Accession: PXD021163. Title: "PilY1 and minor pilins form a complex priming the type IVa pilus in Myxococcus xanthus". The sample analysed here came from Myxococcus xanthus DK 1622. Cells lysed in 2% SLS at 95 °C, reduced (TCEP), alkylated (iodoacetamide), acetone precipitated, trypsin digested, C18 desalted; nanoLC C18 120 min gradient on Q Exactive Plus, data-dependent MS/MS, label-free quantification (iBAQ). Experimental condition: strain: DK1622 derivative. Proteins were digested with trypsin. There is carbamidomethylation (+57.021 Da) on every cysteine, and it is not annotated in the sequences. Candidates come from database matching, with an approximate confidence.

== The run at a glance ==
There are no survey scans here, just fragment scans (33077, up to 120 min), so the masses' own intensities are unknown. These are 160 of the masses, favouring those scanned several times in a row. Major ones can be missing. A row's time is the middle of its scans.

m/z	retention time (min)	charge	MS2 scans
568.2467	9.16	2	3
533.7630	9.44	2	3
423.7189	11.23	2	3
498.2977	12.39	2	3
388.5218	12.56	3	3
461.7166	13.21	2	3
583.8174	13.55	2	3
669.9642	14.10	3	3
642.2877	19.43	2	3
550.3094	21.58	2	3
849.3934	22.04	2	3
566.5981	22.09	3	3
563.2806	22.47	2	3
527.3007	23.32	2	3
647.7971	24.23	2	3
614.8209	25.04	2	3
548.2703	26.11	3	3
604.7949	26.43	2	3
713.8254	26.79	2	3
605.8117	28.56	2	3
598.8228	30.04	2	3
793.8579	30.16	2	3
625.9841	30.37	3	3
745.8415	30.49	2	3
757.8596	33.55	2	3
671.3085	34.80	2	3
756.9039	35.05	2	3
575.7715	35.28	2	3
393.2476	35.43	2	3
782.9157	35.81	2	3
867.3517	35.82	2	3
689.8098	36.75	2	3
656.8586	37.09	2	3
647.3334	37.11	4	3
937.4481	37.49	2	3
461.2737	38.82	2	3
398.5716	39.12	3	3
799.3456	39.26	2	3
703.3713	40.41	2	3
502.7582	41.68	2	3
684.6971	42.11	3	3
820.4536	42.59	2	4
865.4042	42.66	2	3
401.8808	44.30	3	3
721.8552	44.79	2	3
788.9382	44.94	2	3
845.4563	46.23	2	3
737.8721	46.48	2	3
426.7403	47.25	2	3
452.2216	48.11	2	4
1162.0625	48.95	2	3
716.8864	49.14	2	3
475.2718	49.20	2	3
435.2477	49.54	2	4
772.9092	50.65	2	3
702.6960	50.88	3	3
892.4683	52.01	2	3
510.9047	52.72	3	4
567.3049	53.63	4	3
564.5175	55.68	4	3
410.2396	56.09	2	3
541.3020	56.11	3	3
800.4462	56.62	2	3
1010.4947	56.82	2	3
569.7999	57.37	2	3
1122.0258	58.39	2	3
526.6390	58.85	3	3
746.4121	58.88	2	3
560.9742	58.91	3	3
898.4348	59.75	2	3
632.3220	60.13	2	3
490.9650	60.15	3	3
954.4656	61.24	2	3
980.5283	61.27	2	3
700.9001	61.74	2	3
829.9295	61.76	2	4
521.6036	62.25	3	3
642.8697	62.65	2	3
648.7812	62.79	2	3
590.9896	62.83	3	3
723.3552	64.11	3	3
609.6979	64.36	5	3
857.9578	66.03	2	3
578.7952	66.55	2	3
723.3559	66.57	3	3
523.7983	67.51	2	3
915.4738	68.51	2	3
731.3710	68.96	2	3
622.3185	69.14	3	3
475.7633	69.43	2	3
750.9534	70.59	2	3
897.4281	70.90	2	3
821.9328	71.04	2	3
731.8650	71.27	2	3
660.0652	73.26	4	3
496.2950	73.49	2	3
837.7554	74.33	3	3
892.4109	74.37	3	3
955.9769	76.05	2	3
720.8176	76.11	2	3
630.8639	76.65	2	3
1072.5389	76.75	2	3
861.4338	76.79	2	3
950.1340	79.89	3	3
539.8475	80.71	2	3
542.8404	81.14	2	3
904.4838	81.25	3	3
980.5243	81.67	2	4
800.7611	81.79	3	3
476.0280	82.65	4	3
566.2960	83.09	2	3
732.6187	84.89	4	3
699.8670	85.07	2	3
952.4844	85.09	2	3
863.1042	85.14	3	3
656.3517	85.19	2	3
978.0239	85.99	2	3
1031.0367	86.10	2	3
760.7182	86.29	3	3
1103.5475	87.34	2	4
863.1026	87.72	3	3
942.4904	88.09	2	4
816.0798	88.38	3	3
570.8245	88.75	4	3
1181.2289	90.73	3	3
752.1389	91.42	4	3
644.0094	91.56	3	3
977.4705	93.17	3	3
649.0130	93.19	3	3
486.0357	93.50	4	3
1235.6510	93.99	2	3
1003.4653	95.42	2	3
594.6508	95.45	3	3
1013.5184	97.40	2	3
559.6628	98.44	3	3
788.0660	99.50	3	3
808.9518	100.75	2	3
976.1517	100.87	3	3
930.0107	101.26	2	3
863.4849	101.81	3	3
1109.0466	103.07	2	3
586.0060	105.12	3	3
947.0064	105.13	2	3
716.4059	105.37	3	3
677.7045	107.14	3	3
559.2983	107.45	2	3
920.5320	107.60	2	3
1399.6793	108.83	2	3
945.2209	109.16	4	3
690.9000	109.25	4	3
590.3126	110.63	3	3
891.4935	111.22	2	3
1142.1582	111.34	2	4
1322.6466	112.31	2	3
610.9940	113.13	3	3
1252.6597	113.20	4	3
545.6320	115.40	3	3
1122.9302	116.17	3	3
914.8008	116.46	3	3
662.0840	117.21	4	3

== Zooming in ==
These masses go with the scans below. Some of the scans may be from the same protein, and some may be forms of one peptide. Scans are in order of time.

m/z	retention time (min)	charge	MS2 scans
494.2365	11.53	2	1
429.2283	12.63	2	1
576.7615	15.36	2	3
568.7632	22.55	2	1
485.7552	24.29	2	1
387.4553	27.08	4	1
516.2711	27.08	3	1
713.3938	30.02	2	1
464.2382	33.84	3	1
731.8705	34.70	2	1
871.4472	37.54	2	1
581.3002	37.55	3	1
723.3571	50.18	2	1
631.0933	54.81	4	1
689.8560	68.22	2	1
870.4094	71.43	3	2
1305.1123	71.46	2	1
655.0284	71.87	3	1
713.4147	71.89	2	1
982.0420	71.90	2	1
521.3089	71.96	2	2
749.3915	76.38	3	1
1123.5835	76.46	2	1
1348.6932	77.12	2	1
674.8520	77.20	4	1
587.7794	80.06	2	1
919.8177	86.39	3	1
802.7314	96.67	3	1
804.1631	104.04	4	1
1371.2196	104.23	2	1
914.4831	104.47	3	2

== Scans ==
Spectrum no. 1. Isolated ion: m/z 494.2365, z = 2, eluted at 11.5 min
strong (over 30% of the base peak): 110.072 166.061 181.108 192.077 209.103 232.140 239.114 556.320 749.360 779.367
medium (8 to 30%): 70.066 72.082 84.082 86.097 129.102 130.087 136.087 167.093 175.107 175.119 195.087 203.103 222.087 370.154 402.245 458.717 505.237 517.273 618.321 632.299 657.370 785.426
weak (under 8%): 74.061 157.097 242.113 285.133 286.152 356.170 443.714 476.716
Possible identities:
* AHFDDVQR	0.99
Peak identities: b2 = 209.103; y6 = 779.367; imm. H = 110.072; a2 = 181.108; y3 = 402.245; y7 2+ = 458.717; y1 = 175.119; y5 = 632.299; y4 = 517.273; imm. V = 72.082; y2-NH3 = 286.152; b3 = 356.170; internal-HF = 285.133

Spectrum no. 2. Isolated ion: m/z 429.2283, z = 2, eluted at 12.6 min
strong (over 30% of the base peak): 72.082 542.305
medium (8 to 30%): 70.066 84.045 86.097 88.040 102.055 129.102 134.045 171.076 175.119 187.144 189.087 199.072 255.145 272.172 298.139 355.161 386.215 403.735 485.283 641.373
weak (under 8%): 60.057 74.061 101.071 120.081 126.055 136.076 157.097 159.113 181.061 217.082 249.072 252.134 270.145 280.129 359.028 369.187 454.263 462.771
Possible identities:
* ESVGVNPR	0.99
Peak identities: imm. V = 72.082; y5 = 542.305; y3 = 386.215; y2 = 272.172; imm. E-H2O = 84.045; b2-H2O = 199.072; y6 = 641.373; internal-VG-CO = 129.102; y1 = 175.119; b3-H2O = 298.139; y4 = 485.283; b4-H2O = 355.161; a2 = 189.087; imm. P = 70.066; y2-NH3 = 255.145; a1 = 102.055; b2 = 217.082; y3-NH3 = 369.187; internal-VG = 157.097

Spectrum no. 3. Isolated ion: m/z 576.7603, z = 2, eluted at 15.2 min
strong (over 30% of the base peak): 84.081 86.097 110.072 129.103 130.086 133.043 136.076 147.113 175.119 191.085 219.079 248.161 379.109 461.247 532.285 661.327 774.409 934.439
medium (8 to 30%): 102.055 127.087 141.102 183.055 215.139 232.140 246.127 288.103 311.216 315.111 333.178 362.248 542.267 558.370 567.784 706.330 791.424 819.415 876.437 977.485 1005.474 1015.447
Possible identities:
* M(ox)ACIEAGATGR	0.99
Peak identities: y7 = 661.327; imm. L/I = 86.097; a2 = 191.085; y6 = 532.285; y8 = 774.409; b3 = 379.109; y9 = 934.439; y1 = 175.119; y5 = 461.247; b2 = 219.079; imm. C(cam) = 133.043; y10 = 1005.474; imm. E = 102.055; b3-CH4SO = 315.111; y2 = 232.140

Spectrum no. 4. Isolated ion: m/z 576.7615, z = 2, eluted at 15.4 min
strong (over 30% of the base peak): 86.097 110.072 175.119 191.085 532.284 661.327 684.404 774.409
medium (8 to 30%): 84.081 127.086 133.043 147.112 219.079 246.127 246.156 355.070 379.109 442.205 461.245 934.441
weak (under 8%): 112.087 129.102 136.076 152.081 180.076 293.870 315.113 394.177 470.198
The same precursor as scan 3 and at about the same time. The peaks in common include that scan's b2, b3, y1, y5, y6, y7, y8 and y9.
Possible identities:
* M(ox)ACIEAGATGR	0.99
Peak identities: y7 = 661.327; y1 = 175.119; a2 = 191.085; y6 = 532.284; imm. L/I = 86.097; y8 = 774.409; y9 = 934.441; imm. C(cam) = 133.043; b2 = 219.079; y5 = 461.245; b3 = 379.109; imm. R-NH3 = 112.087; b3-CH4SO = 315.113

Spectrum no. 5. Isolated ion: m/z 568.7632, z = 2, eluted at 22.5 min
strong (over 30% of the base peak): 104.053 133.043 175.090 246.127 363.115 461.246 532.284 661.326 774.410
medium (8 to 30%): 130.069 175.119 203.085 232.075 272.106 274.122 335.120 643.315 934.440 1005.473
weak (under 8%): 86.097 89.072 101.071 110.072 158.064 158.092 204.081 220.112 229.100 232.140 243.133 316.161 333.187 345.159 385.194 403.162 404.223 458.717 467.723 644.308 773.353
Against scan 3, this peptide measures about 15.99 Da lighter. Shared peaks include scan 3's y1, y2, y5, y6, y7, y8, y9 and y10. Shifted by that mass: scan 3's b2 to 203.085, b3 to 363.115.
Possible identities:
* MACIEAGATGR	0.99
Peak identities: y7 = 661.326; imm. C(cam) = 133.043; b3 = 363.115; y6 = 532.284; internal-CI-CO = 246.127; y8 = 774.410; a2 = 175.090; y5 = 461.246; imm. M = 104.053; y9 = 934.440; b2 = 203.085; internal-CI = 274.122; internal-AC = 232.075; y7-H2O = 643.315; y10 = 1005.473; y1 = 175.119; a3 = 335.120; imm. L/I = 86.097; internal-CIE = 403.162; y3-NH3 = 316.161; y4 = 404.223; y3 = 333.187; y2 = 232.140; internal-IE = 243.133; y9 2+ = 467.723; y9-H2O 2+ = 458.717; internal-AC-CO = 204.081; y1-NH3 = 158.092; internal-ACI = 345.159

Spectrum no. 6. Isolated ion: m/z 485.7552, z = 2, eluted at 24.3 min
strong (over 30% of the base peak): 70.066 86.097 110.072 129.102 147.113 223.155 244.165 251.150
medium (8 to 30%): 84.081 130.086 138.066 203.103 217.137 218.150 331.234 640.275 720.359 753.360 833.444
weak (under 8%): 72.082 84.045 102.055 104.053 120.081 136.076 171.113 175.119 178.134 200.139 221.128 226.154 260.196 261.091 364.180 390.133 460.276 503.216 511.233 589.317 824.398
Possible identities:
* HLMEELAK	0.99
Peak identities: imm. H = 110.072; imm. L/I = 86.097; a2 = 223.155; b2 = 251.150; y1-H2O = 129.102; y1 = 147.113; imm. K-NH3 = 84.081; y1-NH3 = 130.086; y2 = 218.150; y6 = 720.359; b5 = 640.275; y7 = 833.444; b6 = 753.360; y3 = 331.234; internal-MEE = 390.133; imm. M = 104.053; b3-H2O = 364.180; internal-LMEE = 503.216; y2-H2O = 200.139; internal-ME = 261.091; imm. E = 102.055; y4 = 460.276; b4 = 511.233; y5 = 589.317; imm. E-H2O = 84.045; b7 = 824.398

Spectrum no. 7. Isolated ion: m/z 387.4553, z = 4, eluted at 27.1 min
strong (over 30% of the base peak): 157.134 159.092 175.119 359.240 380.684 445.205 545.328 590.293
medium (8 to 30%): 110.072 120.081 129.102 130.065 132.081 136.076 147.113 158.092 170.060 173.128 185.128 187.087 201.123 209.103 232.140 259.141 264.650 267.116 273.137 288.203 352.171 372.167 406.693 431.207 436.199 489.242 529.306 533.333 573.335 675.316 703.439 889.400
Possible identities:
* RGHGHTGGEIWAIR	0.99
Peak identities: imm. W = 159.092; y3 = 359.240; b9 2+ = 445.205; y1 = 175.119; internal-AI-CO = 157.134; y11-NH3 2+ = 590.293; b8 2+ = 380.684; imm. H = 110.072; y2 = 288.203; y4-NH3 2+ = 264.650; b9-H2O 2+ = 436.199; b8-NH3 2+ = 372.167; b7 2+ = 352.171; internal-AI = 185.128; b9 = 889.400; y1-NH3 = 158.092; b5 2+ = 273.137

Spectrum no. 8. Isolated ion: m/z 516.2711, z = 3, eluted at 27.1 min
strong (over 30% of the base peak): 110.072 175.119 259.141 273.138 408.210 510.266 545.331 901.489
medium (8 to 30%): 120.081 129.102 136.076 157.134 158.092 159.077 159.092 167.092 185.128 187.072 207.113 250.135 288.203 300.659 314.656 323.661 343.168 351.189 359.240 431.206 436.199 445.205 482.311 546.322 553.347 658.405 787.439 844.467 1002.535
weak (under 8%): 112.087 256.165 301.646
The same neutral mass as scan 7, at another charge and at about the same time. The peaks in common include scan 7's b5 2+, b9 2+, y1, y2 and y3.
Possible identities:
* RGHGHTGGEIWAIR	0.99
Peak identities: imm. H = 110.072; y1 = 175.119; y8 = 901.489; b5 2+ = 273.138; b4 = 408.210; precursor-H2O 3+ = 510.266; y9 = 1002.535; b9 2+ = 445.205; y7 = 844.467; y5 = 658.405; b6-H2O 2+ = 314.656; b9-H2O 2+ = 436.199; imm. W = 159.092; y3 = 359.240; b3 = 351.189; y2 = 288.203; b3-H2O 2+ = 167.092; b6 2+ = 323.661; internal-AI = 185.128; b7-H2O 2+ = 343.168; internal-AI-CO = 157.134; y1-NH3 = 158.092; y6 = 787.439; internal-TG = 159.077; internal-GE = 187.072; imm. R-NH3 = 112.087

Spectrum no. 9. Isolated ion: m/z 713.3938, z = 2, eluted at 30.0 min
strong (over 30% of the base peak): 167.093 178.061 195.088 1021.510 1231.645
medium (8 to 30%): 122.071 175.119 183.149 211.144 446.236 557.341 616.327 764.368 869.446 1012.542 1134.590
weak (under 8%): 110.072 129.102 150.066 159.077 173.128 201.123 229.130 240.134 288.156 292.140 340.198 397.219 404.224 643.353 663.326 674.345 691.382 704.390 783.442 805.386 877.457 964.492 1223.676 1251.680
Possible identities:
* SLSLRPEGTAPAAR	0.90
Peak identities: y1 = 175.119; y9 = 869.446; b5 = 557.341; b10 = 1012.542; y7 = 643.353; b2 = 201.123; y4-NH3 = 397.219; a2 = 173.128; b7 = 783.442; b13 = 1251.680; precursor-H2O 2+ = 704.390; b3 = 288.156; internal-APA = 240.134; y2-NH3 = 229.130; a13 = 1223.676

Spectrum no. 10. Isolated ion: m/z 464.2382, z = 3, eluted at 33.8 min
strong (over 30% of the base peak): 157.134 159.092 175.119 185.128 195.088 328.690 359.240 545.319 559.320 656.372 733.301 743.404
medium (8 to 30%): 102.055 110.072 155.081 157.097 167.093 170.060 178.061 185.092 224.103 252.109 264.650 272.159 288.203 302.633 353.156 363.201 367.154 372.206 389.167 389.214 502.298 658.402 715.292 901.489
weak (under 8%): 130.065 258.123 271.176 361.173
Relative to scan 8, this peptide measures about 156.10 Da lighter. Shared peaks include scan 8's y1, y2, y3, y5 and y8. Shifted by that mass, divided by the ion's charge: that scan's b3 to 195.088 (b2 here), b4 to 252.109 (b3 here), b9 2+ to 367.154 (b8 2+ here).
Possible identities:
* GHGHTGGEIWAIR	0.99
Peak identities: y4 = 545.319; y1 = 175.119; y3 = 359.240; imm. W = 159.092; b2 = 195.088; b8 = 733.301; b8 2+ = 367.154; y5 = 658.402; y4-NH3 2+ = 264.650; internal-GHTG = 353.156; a2 = 167.093; b7 2+ = 302.633; imm. H = 110.072; y2 = 288.203; b4 = 389.167; b3 = 252.109; y8 = 901.489; b8-H2O = 715.292; imm. E = 102.055; internal-WA = 258.123; y2-NH3 = 271.176; a4 = 361.173
Apparently also in the isolation window: ALSPGLVDR, 2+, precursor 464.27. Ions: b2 = 185.128; b3 = 272.159; y3 = 389.214; y4 = 502.298; y5 = 559.320; y6 = 656.372; y7 = 743.404

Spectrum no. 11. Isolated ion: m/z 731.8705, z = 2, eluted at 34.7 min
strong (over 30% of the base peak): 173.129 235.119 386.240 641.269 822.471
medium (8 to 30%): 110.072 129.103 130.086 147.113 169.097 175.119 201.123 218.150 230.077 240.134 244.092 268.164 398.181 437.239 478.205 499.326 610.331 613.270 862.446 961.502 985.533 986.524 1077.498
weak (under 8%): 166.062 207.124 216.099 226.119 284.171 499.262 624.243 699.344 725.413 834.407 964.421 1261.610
Possible identities:
* NEPHYPPEIPAAK	0.99
Peak identities: y8 = 822.471; internal-PH = 235.119; y4 = 386.240; b5 = 641.269; b4 = 478.205; y1-H2O = 129.103; y9 = 985.533; y2-NH3 = 201.123; y1 = 147.113; y11 2+ = 610.331; y2 = 218.150; imm. H = 110.072; internal-PAA = 240.134; a5 = 613.270; internal-PPEI = 437.239; internal-PHY = 398.181; b9 = 1077.498; internal-PA = 169.097; b2 = 244.092; y5 = 499.326; y1-NH3 = 130.086; internal-PH-CO = 207.124; a2 = 216.099; b5-NH3 = 624.243; y7 = 725.413; b8 = 964.421

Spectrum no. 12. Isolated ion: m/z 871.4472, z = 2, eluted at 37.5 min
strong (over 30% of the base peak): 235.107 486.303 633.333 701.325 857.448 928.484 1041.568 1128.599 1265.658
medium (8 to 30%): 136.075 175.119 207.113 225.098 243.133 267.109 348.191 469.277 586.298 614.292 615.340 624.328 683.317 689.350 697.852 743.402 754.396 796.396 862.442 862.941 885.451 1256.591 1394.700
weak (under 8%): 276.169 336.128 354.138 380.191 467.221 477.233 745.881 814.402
Possible identities:
* AYIEHSIANQEPLTR	0.99
Peak identities: y10 = 1128.599; y8 = 928.484; y4 = 486.303; b2 = 235.107; y11 = 1265.658; y9 = 1041.568; y11 2+ = 633.333; b6 = 701.325; y7 = 857.448; y1 = 175.119; b5 = 614.292; a2 = 207.113; precursor-NH3 2+ = 862.941; y12 = 1394.700; a5 = 586.298; b3 = 348.191; internal-EH = 267.109; precursor-H2O 2+ = 862.442; y11-H2O 2+ = 624.328; b7-H2O = 796.396; internal-HS = 225.098; b6-H2O = 683.317; b11 = 1256.591; imm. Y = 136.075; y13 2+ = 754.396; y6 = 743.402; y12 2+ = 697.852; b8 = 885.451; internal-IE = 243.133; y5 = 615.340; y4-NH3 = 469.277; b7 = 814.402; y2 = 276.169; internal-IEH = 380.191; internal-EHS-H2O = 336.128; b4 = 477.233; internal-EHS = 354.138; internal-IEHS = 467.221; y13-NH3 2+ = 745.881

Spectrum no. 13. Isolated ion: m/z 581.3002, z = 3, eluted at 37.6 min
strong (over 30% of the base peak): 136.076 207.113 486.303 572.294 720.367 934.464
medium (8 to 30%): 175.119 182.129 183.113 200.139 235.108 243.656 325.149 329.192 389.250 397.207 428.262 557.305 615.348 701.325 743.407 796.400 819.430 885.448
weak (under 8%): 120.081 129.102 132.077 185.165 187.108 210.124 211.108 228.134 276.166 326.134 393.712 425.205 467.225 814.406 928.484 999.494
Same neutral mass as scan 12, at another charge and at about the same time. The peaks in common include scan 12's b7, b8, y1, y2, y4, y5, y6 and y8.
Possible identities:
* AYIEHSIANQEPLTR	0.99
Peak identities: y4 = 486.303; imm. Y = 136.076; a2 = 207.113; y5 = 615.348; y1 = 175.119; y4 2+ = 243.656; y3 = 389.250; y6 = 743.407; b2 = 235.108; b6 = 701.325; b7-H2O = 796.400; b8 = 885.448; b7 = 814.406; y2 = 276.166; b9 = 999.494; internal-IEHS = 467.225; y8 = 928.484

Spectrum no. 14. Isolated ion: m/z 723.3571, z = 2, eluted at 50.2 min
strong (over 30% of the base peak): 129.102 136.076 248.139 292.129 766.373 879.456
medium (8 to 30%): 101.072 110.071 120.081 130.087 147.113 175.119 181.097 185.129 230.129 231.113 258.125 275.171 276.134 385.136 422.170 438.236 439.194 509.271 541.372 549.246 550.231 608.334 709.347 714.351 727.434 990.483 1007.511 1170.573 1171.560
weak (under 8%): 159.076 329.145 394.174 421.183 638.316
Possible identities:
* QFYQIGAEAYGAK	0.99
Peak identities: imm. Y = 136.076; y8 = 766.373; internal-YQ = 292.129; a2 = 248.139; y9 = 879.456; y1-H2O = 129.102; y1 = 147.113; b2 = 276.134; y3 = 275.171; b3 = 439.194; y4 = 438.236; y11 = 1170.573; b2-H2O = 258.125; a1 = 101.072; precursor-H2O 2+ = 714.351; b9-H2O = 990.483; b3-NH3 = 422.170; y5 = 509.271; imm. F = 120.081; b4-H2O = 549.246; y1-NH3 = 130.087; b4-NH3 = 550.231; b10 = 1171.560; y7 = 709.347; y10 = 1007.511; y6 = 638.316; b3-H2O = 421.183; internal-GAEA = 329.145

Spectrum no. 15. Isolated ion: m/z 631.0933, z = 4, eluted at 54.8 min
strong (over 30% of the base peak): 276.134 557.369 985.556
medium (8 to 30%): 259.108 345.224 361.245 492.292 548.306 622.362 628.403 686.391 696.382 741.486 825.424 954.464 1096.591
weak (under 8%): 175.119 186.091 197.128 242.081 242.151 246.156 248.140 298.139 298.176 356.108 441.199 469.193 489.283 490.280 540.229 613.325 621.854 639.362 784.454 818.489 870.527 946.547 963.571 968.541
Possible identities:
* PVTRPAPVQKPAEPVEEGFFVAR	0.90
Peak identities: y6 = 696.382; y4 = 492.292; b13 2+ = 686.391; y8 = 954.464; y7 = 825.424; b6 = 622.362; y3 = 345.224; b2 = 197.128; b9 = 946.547; b14 3+ = 490.280; y1 = 175.119; internal-PAE = 298.139; y2 = 246.156; y5 = 639.362; b8 = 818.489; b3 = 298.176; b15 2+ = 784.454

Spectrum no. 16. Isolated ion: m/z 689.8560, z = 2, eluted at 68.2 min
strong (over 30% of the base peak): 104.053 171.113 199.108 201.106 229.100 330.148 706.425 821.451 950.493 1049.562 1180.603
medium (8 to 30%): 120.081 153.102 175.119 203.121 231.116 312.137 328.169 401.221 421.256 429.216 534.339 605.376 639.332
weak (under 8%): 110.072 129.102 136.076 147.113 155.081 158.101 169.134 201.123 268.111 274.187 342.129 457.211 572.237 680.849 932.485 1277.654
Possible identities:
* TPMVEDTALFVR	0.99
Peak identities: y8 = 950.493; y9 = 1049.562; imm. M = 104.053; a2 = 171.113; b2 = 199.108; y10 = 1180.603; internal-PM = 229.100; y7 = 821.451; y6 = 706.425; b3 = 330.148; internal-PM-CO = 201.106; internal-MV-CO = 203.121; y1 = 175.119; b3-H2O = 312.137; y11 2+ = 639.332; internal-PMV = 328.169; b4 = 429.216; a4 = 401.221; imm. F = 120.081; y5 = 605.376; y3 = 421.256; internal-MV = 231.116; y4 = 534.339; y8-H2O = 932.485; y2 = 274.187; internal-PMVE = 457.211; internal-PMVED = 572.237; precursor-H2O 2+ = 680.849; y11 = 1277.654

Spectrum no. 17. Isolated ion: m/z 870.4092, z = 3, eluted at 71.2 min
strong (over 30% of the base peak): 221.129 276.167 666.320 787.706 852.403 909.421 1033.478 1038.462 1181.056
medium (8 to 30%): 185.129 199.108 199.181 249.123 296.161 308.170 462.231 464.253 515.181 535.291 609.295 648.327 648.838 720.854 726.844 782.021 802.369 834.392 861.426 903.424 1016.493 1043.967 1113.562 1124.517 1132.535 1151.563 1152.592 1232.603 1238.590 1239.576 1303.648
Possible identities:
* FTPPTPAASKDEESLEGWGFADTR	0.99
Peak identities: y2 = 276.167; y8 = 909.421; y6 = 666.320; y9 = 1038.462; y22 3+ = 787.706; y7 = 852.403; y22 2+ = 1181.056; y19 2+ = 1033.478; a2 = 221.129; internal-TPP = 296.161; y21 2+ = 1132.535; internal-PPTPAA = 535.291; y7-H2O = 834.392; y11 = 1238.590; y5 = 609.295; b2 = 249.123; b11 = 1113.562; y10 = 1151.563; internal-PPTPA = 464.253; y4 = 462.231; internal-TP = 199.108

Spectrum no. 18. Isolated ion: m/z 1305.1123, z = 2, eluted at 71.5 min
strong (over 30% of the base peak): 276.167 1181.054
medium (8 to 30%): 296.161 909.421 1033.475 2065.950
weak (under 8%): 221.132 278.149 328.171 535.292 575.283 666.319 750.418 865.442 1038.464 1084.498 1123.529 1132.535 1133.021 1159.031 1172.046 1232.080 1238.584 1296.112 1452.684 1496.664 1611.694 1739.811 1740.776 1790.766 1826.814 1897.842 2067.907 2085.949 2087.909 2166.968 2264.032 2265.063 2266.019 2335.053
Same neutral mass as scan 17, in a different charge state and at about the same time. Shared peaks include that scan's y2, y6, y8, y9, y11, y19 2+, y21 2+ and y22 2+.
Possible identities:
* FTPPTPAASKDEESLEGWGFADTR	0.99
Peak identities: y22 2+ = 1181.054; y2 = 276.167; internal-TPP = 296.161; y19 = 2065.950; y8 = 909.421; y19 2+ = 1033.475; y13 = 1496.664; precursor-H2O 2+ = 1296.112; y14 = 1611.694; y21 = 2264.032; y16 = 1826.814; y6 = 666.319; y11 = 1238.584; y22-H2O 2+ = 1172.046; y15 = 1739.811; internal-TPP-H2O = 278.149; y21 2+ = 1132.535; y9 = 1038.464; b3-H2O = 328.171; y20 = 2166.968; y21-H2O 2+ = 1123.529; b22-NH3 2+ = 1159.031; y17 = 1897.842; a2 = 221.132; b17-NH3 = 1740.776

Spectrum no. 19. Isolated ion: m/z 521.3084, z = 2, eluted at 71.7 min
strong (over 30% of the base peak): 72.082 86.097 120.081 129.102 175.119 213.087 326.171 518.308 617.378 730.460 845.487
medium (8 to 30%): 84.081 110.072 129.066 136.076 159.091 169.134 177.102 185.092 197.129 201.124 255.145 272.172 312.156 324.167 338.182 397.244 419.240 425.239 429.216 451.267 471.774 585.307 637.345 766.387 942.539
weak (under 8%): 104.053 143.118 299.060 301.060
Possible identities:
* VPDLVVFPR	0.99
Peak identities: imm. F = 120.081; internal-PD = 213.087; y4 = 518.308; imm. V = 72.082; imm. L/I = 86.097; y7 = 845.487; y5 = 617.378; internal-PDL = 326.171; y6 = 730.460; y1 = 175.119; y8 2+ = 471.774; a2 = 169.134; y3 = 419.240; b4 = 425.239; internal-PD-CO = 185.092; a4 = 397.244; b3 = 312.156; y2 = 272.172; y8 = 942.539; b2 = 197.129; y2-NH3 = 255.145

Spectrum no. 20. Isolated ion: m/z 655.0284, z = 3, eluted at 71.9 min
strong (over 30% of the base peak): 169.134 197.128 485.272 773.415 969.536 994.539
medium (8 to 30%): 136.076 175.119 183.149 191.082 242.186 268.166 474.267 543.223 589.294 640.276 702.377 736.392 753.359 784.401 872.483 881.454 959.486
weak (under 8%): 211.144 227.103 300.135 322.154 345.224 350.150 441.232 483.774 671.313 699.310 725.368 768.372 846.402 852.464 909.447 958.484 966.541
Possible identities:
* LKPMAGGEPIPVALDEVAR	0.99
Peak identities: y9 = 969.536; y7 = 773.415; internal-PV-CO = 169.134; y9 2+ = 485.272; internal-PV = 197.128; b10 = 994.539; internal-PMAGGE = 543.223; b8 = 784.401; y6 = 702.377; y5 = 589.294; y8 = 872.483; internal-PVA = 268.166; y4 = 474.267; b2 = 242.186; internal-PI-CO = 183.149; y1 = 175.119; b9 = 881.454; y3 = 345.224; internal-EP = 227.103; internal-PMA = 300.135; internal-PI = 211.144; b9 2+ = 441.232; a10 = 966.541

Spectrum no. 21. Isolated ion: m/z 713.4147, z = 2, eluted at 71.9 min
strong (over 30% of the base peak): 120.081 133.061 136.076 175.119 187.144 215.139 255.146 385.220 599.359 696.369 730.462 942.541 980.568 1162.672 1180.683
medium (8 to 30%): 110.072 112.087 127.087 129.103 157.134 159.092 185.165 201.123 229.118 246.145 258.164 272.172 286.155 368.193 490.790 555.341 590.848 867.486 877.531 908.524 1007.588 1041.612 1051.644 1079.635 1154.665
Relative to scan 19, this peptide measures about 384.21 Da heavier. Recurring here: that scan's y1, y2, y6 and y8. Shifted by that mass: scan 19's b3 to 696.369 (b6 here).
Possible identities:
* LDRVPDLVVFPR	0.99
Peak identities: y10 2+ = 599.359; y6 = 730.462; y8 = 942.541; b6 = 696.369; y1 = 175.119; imm. F = 120.081; y2-NH3 = 255.146; y10-NH3 = 1180.683; b3 = 385.220; b3-NH3 = 368.193; y2 = 272.172; y9 = 1041.612; b2 = 229.118; b10 = 1154.665; imm. R-NH3 = 112.087; a2 = 201.123; b8 = 908.524; y10-NH3 2+ = 590.848; b9 = 1007.588

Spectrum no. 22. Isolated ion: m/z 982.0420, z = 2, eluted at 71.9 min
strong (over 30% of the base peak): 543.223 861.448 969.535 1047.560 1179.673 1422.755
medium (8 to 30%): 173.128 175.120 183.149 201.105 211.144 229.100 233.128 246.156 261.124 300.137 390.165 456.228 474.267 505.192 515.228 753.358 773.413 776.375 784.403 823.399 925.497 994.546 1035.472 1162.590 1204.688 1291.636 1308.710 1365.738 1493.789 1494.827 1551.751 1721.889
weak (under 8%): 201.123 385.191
Same neutral mass as scan 20, at another charge and at about the same time. Shared peaks include that scan's b8, b10, y1, y4, y7 and y9.
Possible identities:
* LKPMAGGEPIPVALDEVAR	0.99
Peak identities: y11 = 1179.673; y17 2+ = 861.448; y9 = 969.535; internal-PMAGGE = 543.223; y14 = 1422.755; y15 = 1493.789; internal-PI-CO = 183.149; internal-PMA = 300.137; y17 = 1721.889; b10 = 994.546; y2 = 246.156; internal-PI = 211.144; internal-PM = 229.100; y1 = 175.120; internal-PM-CO = 201.105; b8 = 784.403; y7 = 773.413; y4 = 474.267; y13 = 1365.738; y18 2+ = 925.497; y12 = 1308.710

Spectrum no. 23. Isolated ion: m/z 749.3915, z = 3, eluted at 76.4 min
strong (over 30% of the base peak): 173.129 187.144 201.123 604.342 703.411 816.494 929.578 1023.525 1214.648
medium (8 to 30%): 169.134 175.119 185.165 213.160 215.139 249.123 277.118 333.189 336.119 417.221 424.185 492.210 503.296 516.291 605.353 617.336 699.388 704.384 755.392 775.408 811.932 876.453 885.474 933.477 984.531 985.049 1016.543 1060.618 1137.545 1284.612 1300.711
Possible identities:
* TVFEFIASHPALGTASTVGAGGR	0.99
Peak identities: a2 = 173.129; y14 = 1214.648; b2 = 201.123; y21 2+ = 1023.525; y5 = 417.221; internal-FE = 277.118; y1 = 175.119; y11 = 933.477; internal-FE-CO = 249.123; y17 2+ = 755.392; y19 2+ = 885.474; y6 = 516.291; internal-FEF = 424.185; y18 2+ = 811.932; y10 = 876.453; y7 = 617.336; y9 = 775.408
Apparently also in the isolation window: YGDTMLLVTAVSAR, 2+, precursor 748.89. Ions: y3 = 333.189; b3 = 336.119; y5 = 503.296; y6 = 604.342; y7 = 703.411; y8 = 816.494; y9 = 929.578; y10 = 1060.618

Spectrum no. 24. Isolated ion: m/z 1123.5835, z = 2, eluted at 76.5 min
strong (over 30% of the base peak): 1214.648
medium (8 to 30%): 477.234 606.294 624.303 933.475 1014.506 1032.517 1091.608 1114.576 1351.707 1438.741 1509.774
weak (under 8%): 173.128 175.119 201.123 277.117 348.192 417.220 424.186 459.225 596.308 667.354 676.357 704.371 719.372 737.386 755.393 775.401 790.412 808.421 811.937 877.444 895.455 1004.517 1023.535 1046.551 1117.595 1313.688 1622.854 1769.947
Same neutral mass as scan 23, in a different charge state and at about the same time. Recurring here: that scan's b2, y1, y5, y9, y11, y14, y17 2+ and y18 2+.
Possible identities:
* TVFEFIASHPALGTASTVGAGGR	0.99
Peak identities: y14 = 1214.648; y17 = 1509.774; y16 = 1438.741; y15 = 1351.707; b9-H2O = 1014.506; y11 = 933.475; b4 = 477.234; b5 = 624.303; b9 = 1032.517; b5-H2O = 606.294; precursor-H2O 2+ = 1114.576; y18 = 1622.854; internal-FEF = 424.186; a9 = 1004.517; b2 = 201.123; y5 = 417.220; b6 = 737.386; internal-FE = 277.117; b8-H2O = 877.444; b6-H2O = 719.372; y12 = 1046.551; y18 2+ = 811.937; b12 = 1313.688; b4-H2O = 459.225; a2 = 173.128; b3 = 348.192; y8 = 704.371; y1 = 175.119; b7 = 808.421; y17 2+ = 755.393; b7-H2O = 790.412; y13 = 1117.595; y15 2+ = 676.357; a5 = 596.308; y9 = 775.401; y15-H2O 2+ = 667.354; b8 = 895.455

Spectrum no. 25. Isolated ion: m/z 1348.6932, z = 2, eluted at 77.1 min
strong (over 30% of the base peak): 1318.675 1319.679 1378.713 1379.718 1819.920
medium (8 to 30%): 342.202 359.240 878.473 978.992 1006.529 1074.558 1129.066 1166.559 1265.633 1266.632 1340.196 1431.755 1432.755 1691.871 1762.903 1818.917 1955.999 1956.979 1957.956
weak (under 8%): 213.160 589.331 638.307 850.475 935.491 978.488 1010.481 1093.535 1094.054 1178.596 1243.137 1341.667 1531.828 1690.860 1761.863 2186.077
Possible identities:
* LVEVATQHGACVIPFGGGTNVTEALR	0.90
Peak identities: y13 iso1 = 1319.679; y13 = 1318.675; b13 iso1 = 1379.718; b13 = 1378.713; b12 iso1 = 1266.632; y14 iso1 = 1432.755; y18 = 1818.917; b8 = 878.473; b12 = 1265.633; precursor-NH3 2+ = 1340.196; y19 2+ iso1 = 978.992; y14 = 1431.755; b3 = 342.202; y3 = 359.240; b10 = 1006.529; y11 = 1074.558; b11 = 1166.559; b2 = 213.160; b9 = 935.491; y5 = 589.331; a8 = 850.475; y16 = 1690.860; y19 2+ = 978.488

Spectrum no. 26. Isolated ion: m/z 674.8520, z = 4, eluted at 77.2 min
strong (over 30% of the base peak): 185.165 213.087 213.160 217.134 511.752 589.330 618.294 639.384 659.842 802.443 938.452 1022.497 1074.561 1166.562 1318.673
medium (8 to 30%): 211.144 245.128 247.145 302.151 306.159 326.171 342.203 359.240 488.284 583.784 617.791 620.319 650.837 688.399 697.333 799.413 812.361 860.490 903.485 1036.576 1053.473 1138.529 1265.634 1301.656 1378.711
Same neutral mass as scan 25, at another charge and at about the same time. Shared peaks include that scan's b3, b11, b12, b13, y3, y5, y11 and y13.
Possible identities:
* LVEVATQHGACVIPFGGGTNVTEALR	0.90
Peak identities: y5 = 589.330; a2 = 185.165; b2 = 213.160; y11 = 1074.561; internal-PF-CO = 217.134; b11 = 1166.562; y13 = 1318.673; y13 2+ = 659.842; y7 = 802.443; y6 = 688.399; b3 = 342.203; b12 = 1265.634; y4 = 488.284; b13 = 1378.711; internal-PF = 245.128; b11 2+ = 583.784; y8 = 903.485; y13-NH3 = 1301.656; internal-PFG = 302.151; y3 = 359.240; y13-H2O 2+ = 650.837; internal-IP = 211.144

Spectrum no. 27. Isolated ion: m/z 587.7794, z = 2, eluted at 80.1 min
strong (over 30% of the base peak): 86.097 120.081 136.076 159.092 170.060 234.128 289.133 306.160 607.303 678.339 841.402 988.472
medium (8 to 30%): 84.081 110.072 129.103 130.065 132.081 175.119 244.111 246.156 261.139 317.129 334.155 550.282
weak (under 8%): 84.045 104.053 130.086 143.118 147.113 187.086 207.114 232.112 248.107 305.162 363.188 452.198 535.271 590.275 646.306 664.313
Possible identities:
* WFYAGPMFR	0.99
Peak identities: y7 = 841.402; imm. W = 159.092; a2 = 306.160; y6 = 678.339; imm. F = 120.081; y5 = 607.303; y8 = 988.472; imm. Y = 136.076; y1 = 175.119; b2 = 334.155; y4 = 550.282; y5-NH3 = 590.275; imm. M = 104.053; y2-NH3 = 305.162

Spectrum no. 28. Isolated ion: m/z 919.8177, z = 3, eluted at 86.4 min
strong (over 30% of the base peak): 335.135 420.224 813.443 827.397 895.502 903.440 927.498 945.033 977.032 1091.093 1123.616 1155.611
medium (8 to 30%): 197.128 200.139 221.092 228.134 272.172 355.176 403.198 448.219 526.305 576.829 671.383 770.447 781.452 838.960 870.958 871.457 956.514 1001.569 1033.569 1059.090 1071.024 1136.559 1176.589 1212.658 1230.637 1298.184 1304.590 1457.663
Possible identities:
* YGNIEDLVLDM(ox)QVVTPQGIVERPR	0.99
Peak identities: b3 = 335.135; y20 2+ = 1155.611; y16 2+ = 927.498; y19 2+ = 1091.093; y20-CH4SO 2+ = 1123.616; y17 2+ = 977.032; y14 2+ = 813.443; y16-CH4SO 2+ = 895.502; a4 = 420.224; y17-CH4SO 2+ = 945.033; y18 2+ = 1033.569; y19-CH4SO 2+ = 1059.090; b2 = 221.092; internal-NI-CO = 200.139; y15 2+ iso1 = 871.457; y15 2+ = 870.958; y10 2+ = 576.829; internal-NI = 228.134; y9 2+ = 526.305; y15-CH4SO 2+ = 838.960; b4 = 448.219; y2 = 272.172

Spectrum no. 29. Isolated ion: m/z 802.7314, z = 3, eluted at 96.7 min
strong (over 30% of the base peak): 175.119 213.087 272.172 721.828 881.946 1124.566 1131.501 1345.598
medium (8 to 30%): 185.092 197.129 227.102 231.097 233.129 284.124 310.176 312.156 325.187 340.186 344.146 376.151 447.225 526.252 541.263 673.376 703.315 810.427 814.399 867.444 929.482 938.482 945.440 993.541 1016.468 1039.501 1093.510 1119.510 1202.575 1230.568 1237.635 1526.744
Possible identities:
* GMNDLLPGEIEIWQHVEAQAR	0.90
Peak identities: y15 2+ = 881.946; y9 = 1124.566; y1 = 175.119; internal-PGE = 284.124; y8 = 938.482; internal-PGEIE = 526.252; y16-H2O 2+ = 929.482; y7 = 810.427; y6 = 673.376; y10 = 1237.635
Apparently also in the isolation window: YPDVDAMLEDFYK, 2+, precursor 803.36. Ions: y2 = 310.176; b3 = 376.151; y6 = 814.399; y7 = 945.440; y9 = 1131.501; y10 = 1230.568; y11 = 1345.598

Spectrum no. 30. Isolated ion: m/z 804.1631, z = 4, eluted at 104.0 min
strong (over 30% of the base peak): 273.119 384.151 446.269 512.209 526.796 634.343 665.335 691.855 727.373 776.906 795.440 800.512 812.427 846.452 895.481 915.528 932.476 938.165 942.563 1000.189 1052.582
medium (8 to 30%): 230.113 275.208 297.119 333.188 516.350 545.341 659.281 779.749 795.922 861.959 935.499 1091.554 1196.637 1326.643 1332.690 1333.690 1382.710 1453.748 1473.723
Possible identities:
* ESGQQFTVRPDVFVAVADAGSHDAALVLASR	0.99
Peak identities: y17 2+ = 812.427; y13 2+ = 634.343; y15 2+ = 727.373; internal-SGQ = 273.119; y9 = 915.528; y26 3+ = 895.481; y16 2+ = 776.906; b4-H2O = 384.151; y25 3+ = 846.452; b5-H2O = 512.209; y4 = 446.269; y10 2+ = 526.796; y27 3+ = 938.165; y10 = 1052.582; y14 2+ = 691.855; y14 = 1382.710; y18 2+ = 861.959; y3 = 333.188; y12 = 1196.637; y23 3+ = 779.749; y26-H2O 2+ = 1333.690; y5 = 545.341; b12-H2O = 1326.643; y19 2+ = 935.499; y15 = 1453.748; b13-H2O = 1473.723; b6-H2O = 659.281

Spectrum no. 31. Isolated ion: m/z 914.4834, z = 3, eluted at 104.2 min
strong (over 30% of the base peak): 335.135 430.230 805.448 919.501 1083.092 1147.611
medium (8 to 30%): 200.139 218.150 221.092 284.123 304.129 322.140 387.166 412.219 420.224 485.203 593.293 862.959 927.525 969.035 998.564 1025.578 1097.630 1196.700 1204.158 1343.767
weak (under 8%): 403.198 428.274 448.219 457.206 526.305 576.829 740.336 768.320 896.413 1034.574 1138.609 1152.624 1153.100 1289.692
Relative to scan 28, the neutral mass is about 16.00 Da lighter. Recurring here: that scan's b2, b3, b4, y9 2+ and y10 2+. Moved by the same mass, divided by the ion's charge: that scan's y14 2+ to 805.448, y15 2+ to 862.959, y16 2+ to 919.501, y17 2+ to 969.035, y18 2+ to 1025.578.
Possible identities:
* YGNIEDLVLDMQVVTPQGIVERPR	0.99
Peak identities: y20 2+ = 1147.611; b3 = 335.135; y16 2+ = 919.501; y14 2+ = 805.448; y19 2+ = 1083.092; y17 2+ = 969.035; y18 2+ = 1025.578; y15 2+ = 862.959; a4 = 420.224; y21 2+ = 1204.158; b2 = 221.092; y20-H2O 2+ = 1138.609; y23 2+ = 1289.692; y9 2+ = 526.305; b4 = 448.219; y3 = 428.274; y9-NH3 = 1034.574; y10 2+ = 576.829

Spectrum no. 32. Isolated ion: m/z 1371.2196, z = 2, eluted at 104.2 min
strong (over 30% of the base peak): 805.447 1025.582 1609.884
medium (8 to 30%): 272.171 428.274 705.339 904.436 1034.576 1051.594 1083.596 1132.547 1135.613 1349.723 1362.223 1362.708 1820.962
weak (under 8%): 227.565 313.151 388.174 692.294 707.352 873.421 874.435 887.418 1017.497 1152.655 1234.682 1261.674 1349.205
Same neutral mass as scan 31, at another charge and at about the same time. Recurring here: that scan's y3, y14 2+ and y18 2+.
Possible identities:
* YGNIEDLVLDMQVVTPQGIVERPR	0.90
Peak identities: y14 2+ = 805.447; y18 2+ = 1025.582; y14 = 1609.884; y3 = 428.274; precursor-NH3 2+ = 1362.708; b10 = 1132.547; y2 = 272.171; y9-NH3 = 1034.576; precursor-H2O 2+ = 1362.223; b8 = 904.436; y9 = 1051.594; y10-NH3 = 1135.613; y16-NH3 = 1820.962; y10 = 1152.655; b8-NH3 = 887.418; y11-NH3 = 1234.682; b6 = 692.294

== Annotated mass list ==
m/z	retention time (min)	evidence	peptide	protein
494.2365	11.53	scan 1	AHFDDVQR	hisS
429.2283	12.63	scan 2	ESVGVNPR	Oxidase, FAD binding (Q1DBP5)
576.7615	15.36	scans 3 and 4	M(ox)ACIEAGATGR	Oxidase, FAD binding (Q1DBP5)
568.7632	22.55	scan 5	MACIEAGATGR	Oxidase, FAD binding (Q1DBP5)
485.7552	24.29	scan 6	HLMEELAK	Oxidase, FAD binding (Q1DBP5)
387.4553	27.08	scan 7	RGHGHTGGEIWAIR	Oxidase, FAD binding (Q1DBP5)
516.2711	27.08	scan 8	RGHGHTGGEIWAIR	Oxidase, FAD binding (Q1DBP5)
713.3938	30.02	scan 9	SLSLRPEGTAPAAR	hisS
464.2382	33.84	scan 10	GHGHTGGEIWAIR	Oxidase, FAD binding (Q1DBP5)
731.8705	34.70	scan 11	NEPHYPPEIPAAK	Oxidase, FAD binding (Q1DBP5)
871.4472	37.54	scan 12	AYIEHSIANQEPLTR	hisS
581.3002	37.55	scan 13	AYIEHSIANQEPLTR	hisS
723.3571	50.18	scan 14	QFYQIGAEAYGAK	hisS
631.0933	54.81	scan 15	PVTRPAPVQKPAEPVEEGFFVAR	-
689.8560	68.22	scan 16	TPMVEDTALFVR	hisS
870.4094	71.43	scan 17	FTPPTPAASKDEESLEGWGFADTR	Oxidase, FAD binding (Q1DBP5)
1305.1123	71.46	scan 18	FTPPTPAASKDEESLEGWGFADTR	Oxidase, FAD binding (Q1DBP5)
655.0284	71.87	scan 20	LKPMAGGEPIPVALDEVAR	hisS
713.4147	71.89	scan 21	LDRVPDLVVFPR	Oxidase, FAD binding (Q1DBP5)
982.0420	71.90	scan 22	LKPMAGGEPIPVALDEVAR	hisS
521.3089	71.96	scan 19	VPDLVVFPR	Oxidase, FAD binding (Q1DBP5)
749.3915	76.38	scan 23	TVFEFIASHPALGTASTVGAGGR	hisS
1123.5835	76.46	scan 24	TVFEFIASHPALGTASTVGAGGR	hisS
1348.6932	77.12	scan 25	LVEVATQHGACVIPFGGGTNVTEALR	Oxidase, FAD binding (Q1DBP5)
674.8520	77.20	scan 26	LVEVATQHGACVIPFGGGTNVTEALR	Oxidase, FAD binding (Q1DBP5)
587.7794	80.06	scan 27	WFYAGPMFR	hisS
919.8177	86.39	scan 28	YGNIEDLVLDM(ox)QVVTPQGIVERPR	Oxidase, FAD binding (Q1DBP5)
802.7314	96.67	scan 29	GMNDLLPGEIEIWQHVEAQAR	hisS
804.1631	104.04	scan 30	ESGQQFTVRPDVFVAVADAGSHDAALVLASR	hisS
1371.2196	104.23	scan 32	YGNIEDLVLDMQVVTPQGIVERPR	Oxidase, FAD binding (Q1DBP5)
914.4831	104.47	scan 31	YGNIEDLVLDMQVVTPQGIVERPR	Oxidase, FAD binding (Q1DBP5)

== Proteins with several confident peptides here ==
- Scans 1, 9, 12, 13, 14, 16, 20, 22, 23, 24, 27, 29 and 30: 10 peptides of Histidine--tRNA ligase (hisS, Q1D613). These scans cover residues 10-30, 43-54, 77-114, 125-137, 235-242, 267-289, 320-350 and 397-415 of its 425 residues.
- Scans 2, 3, 4, 5, 6, 7, 8, 10, 11, 17, 18, 19, 21, 25, 26, 28, 31 and 32: 11 peptides of Oxidase, FAD binding (MXAN_1676, Q1DBP5). These scans cover residues 37-60, 104-116, 144-157, 161-172, 180-205, 234-252, 285-308 and 313-320 of its 631 residues.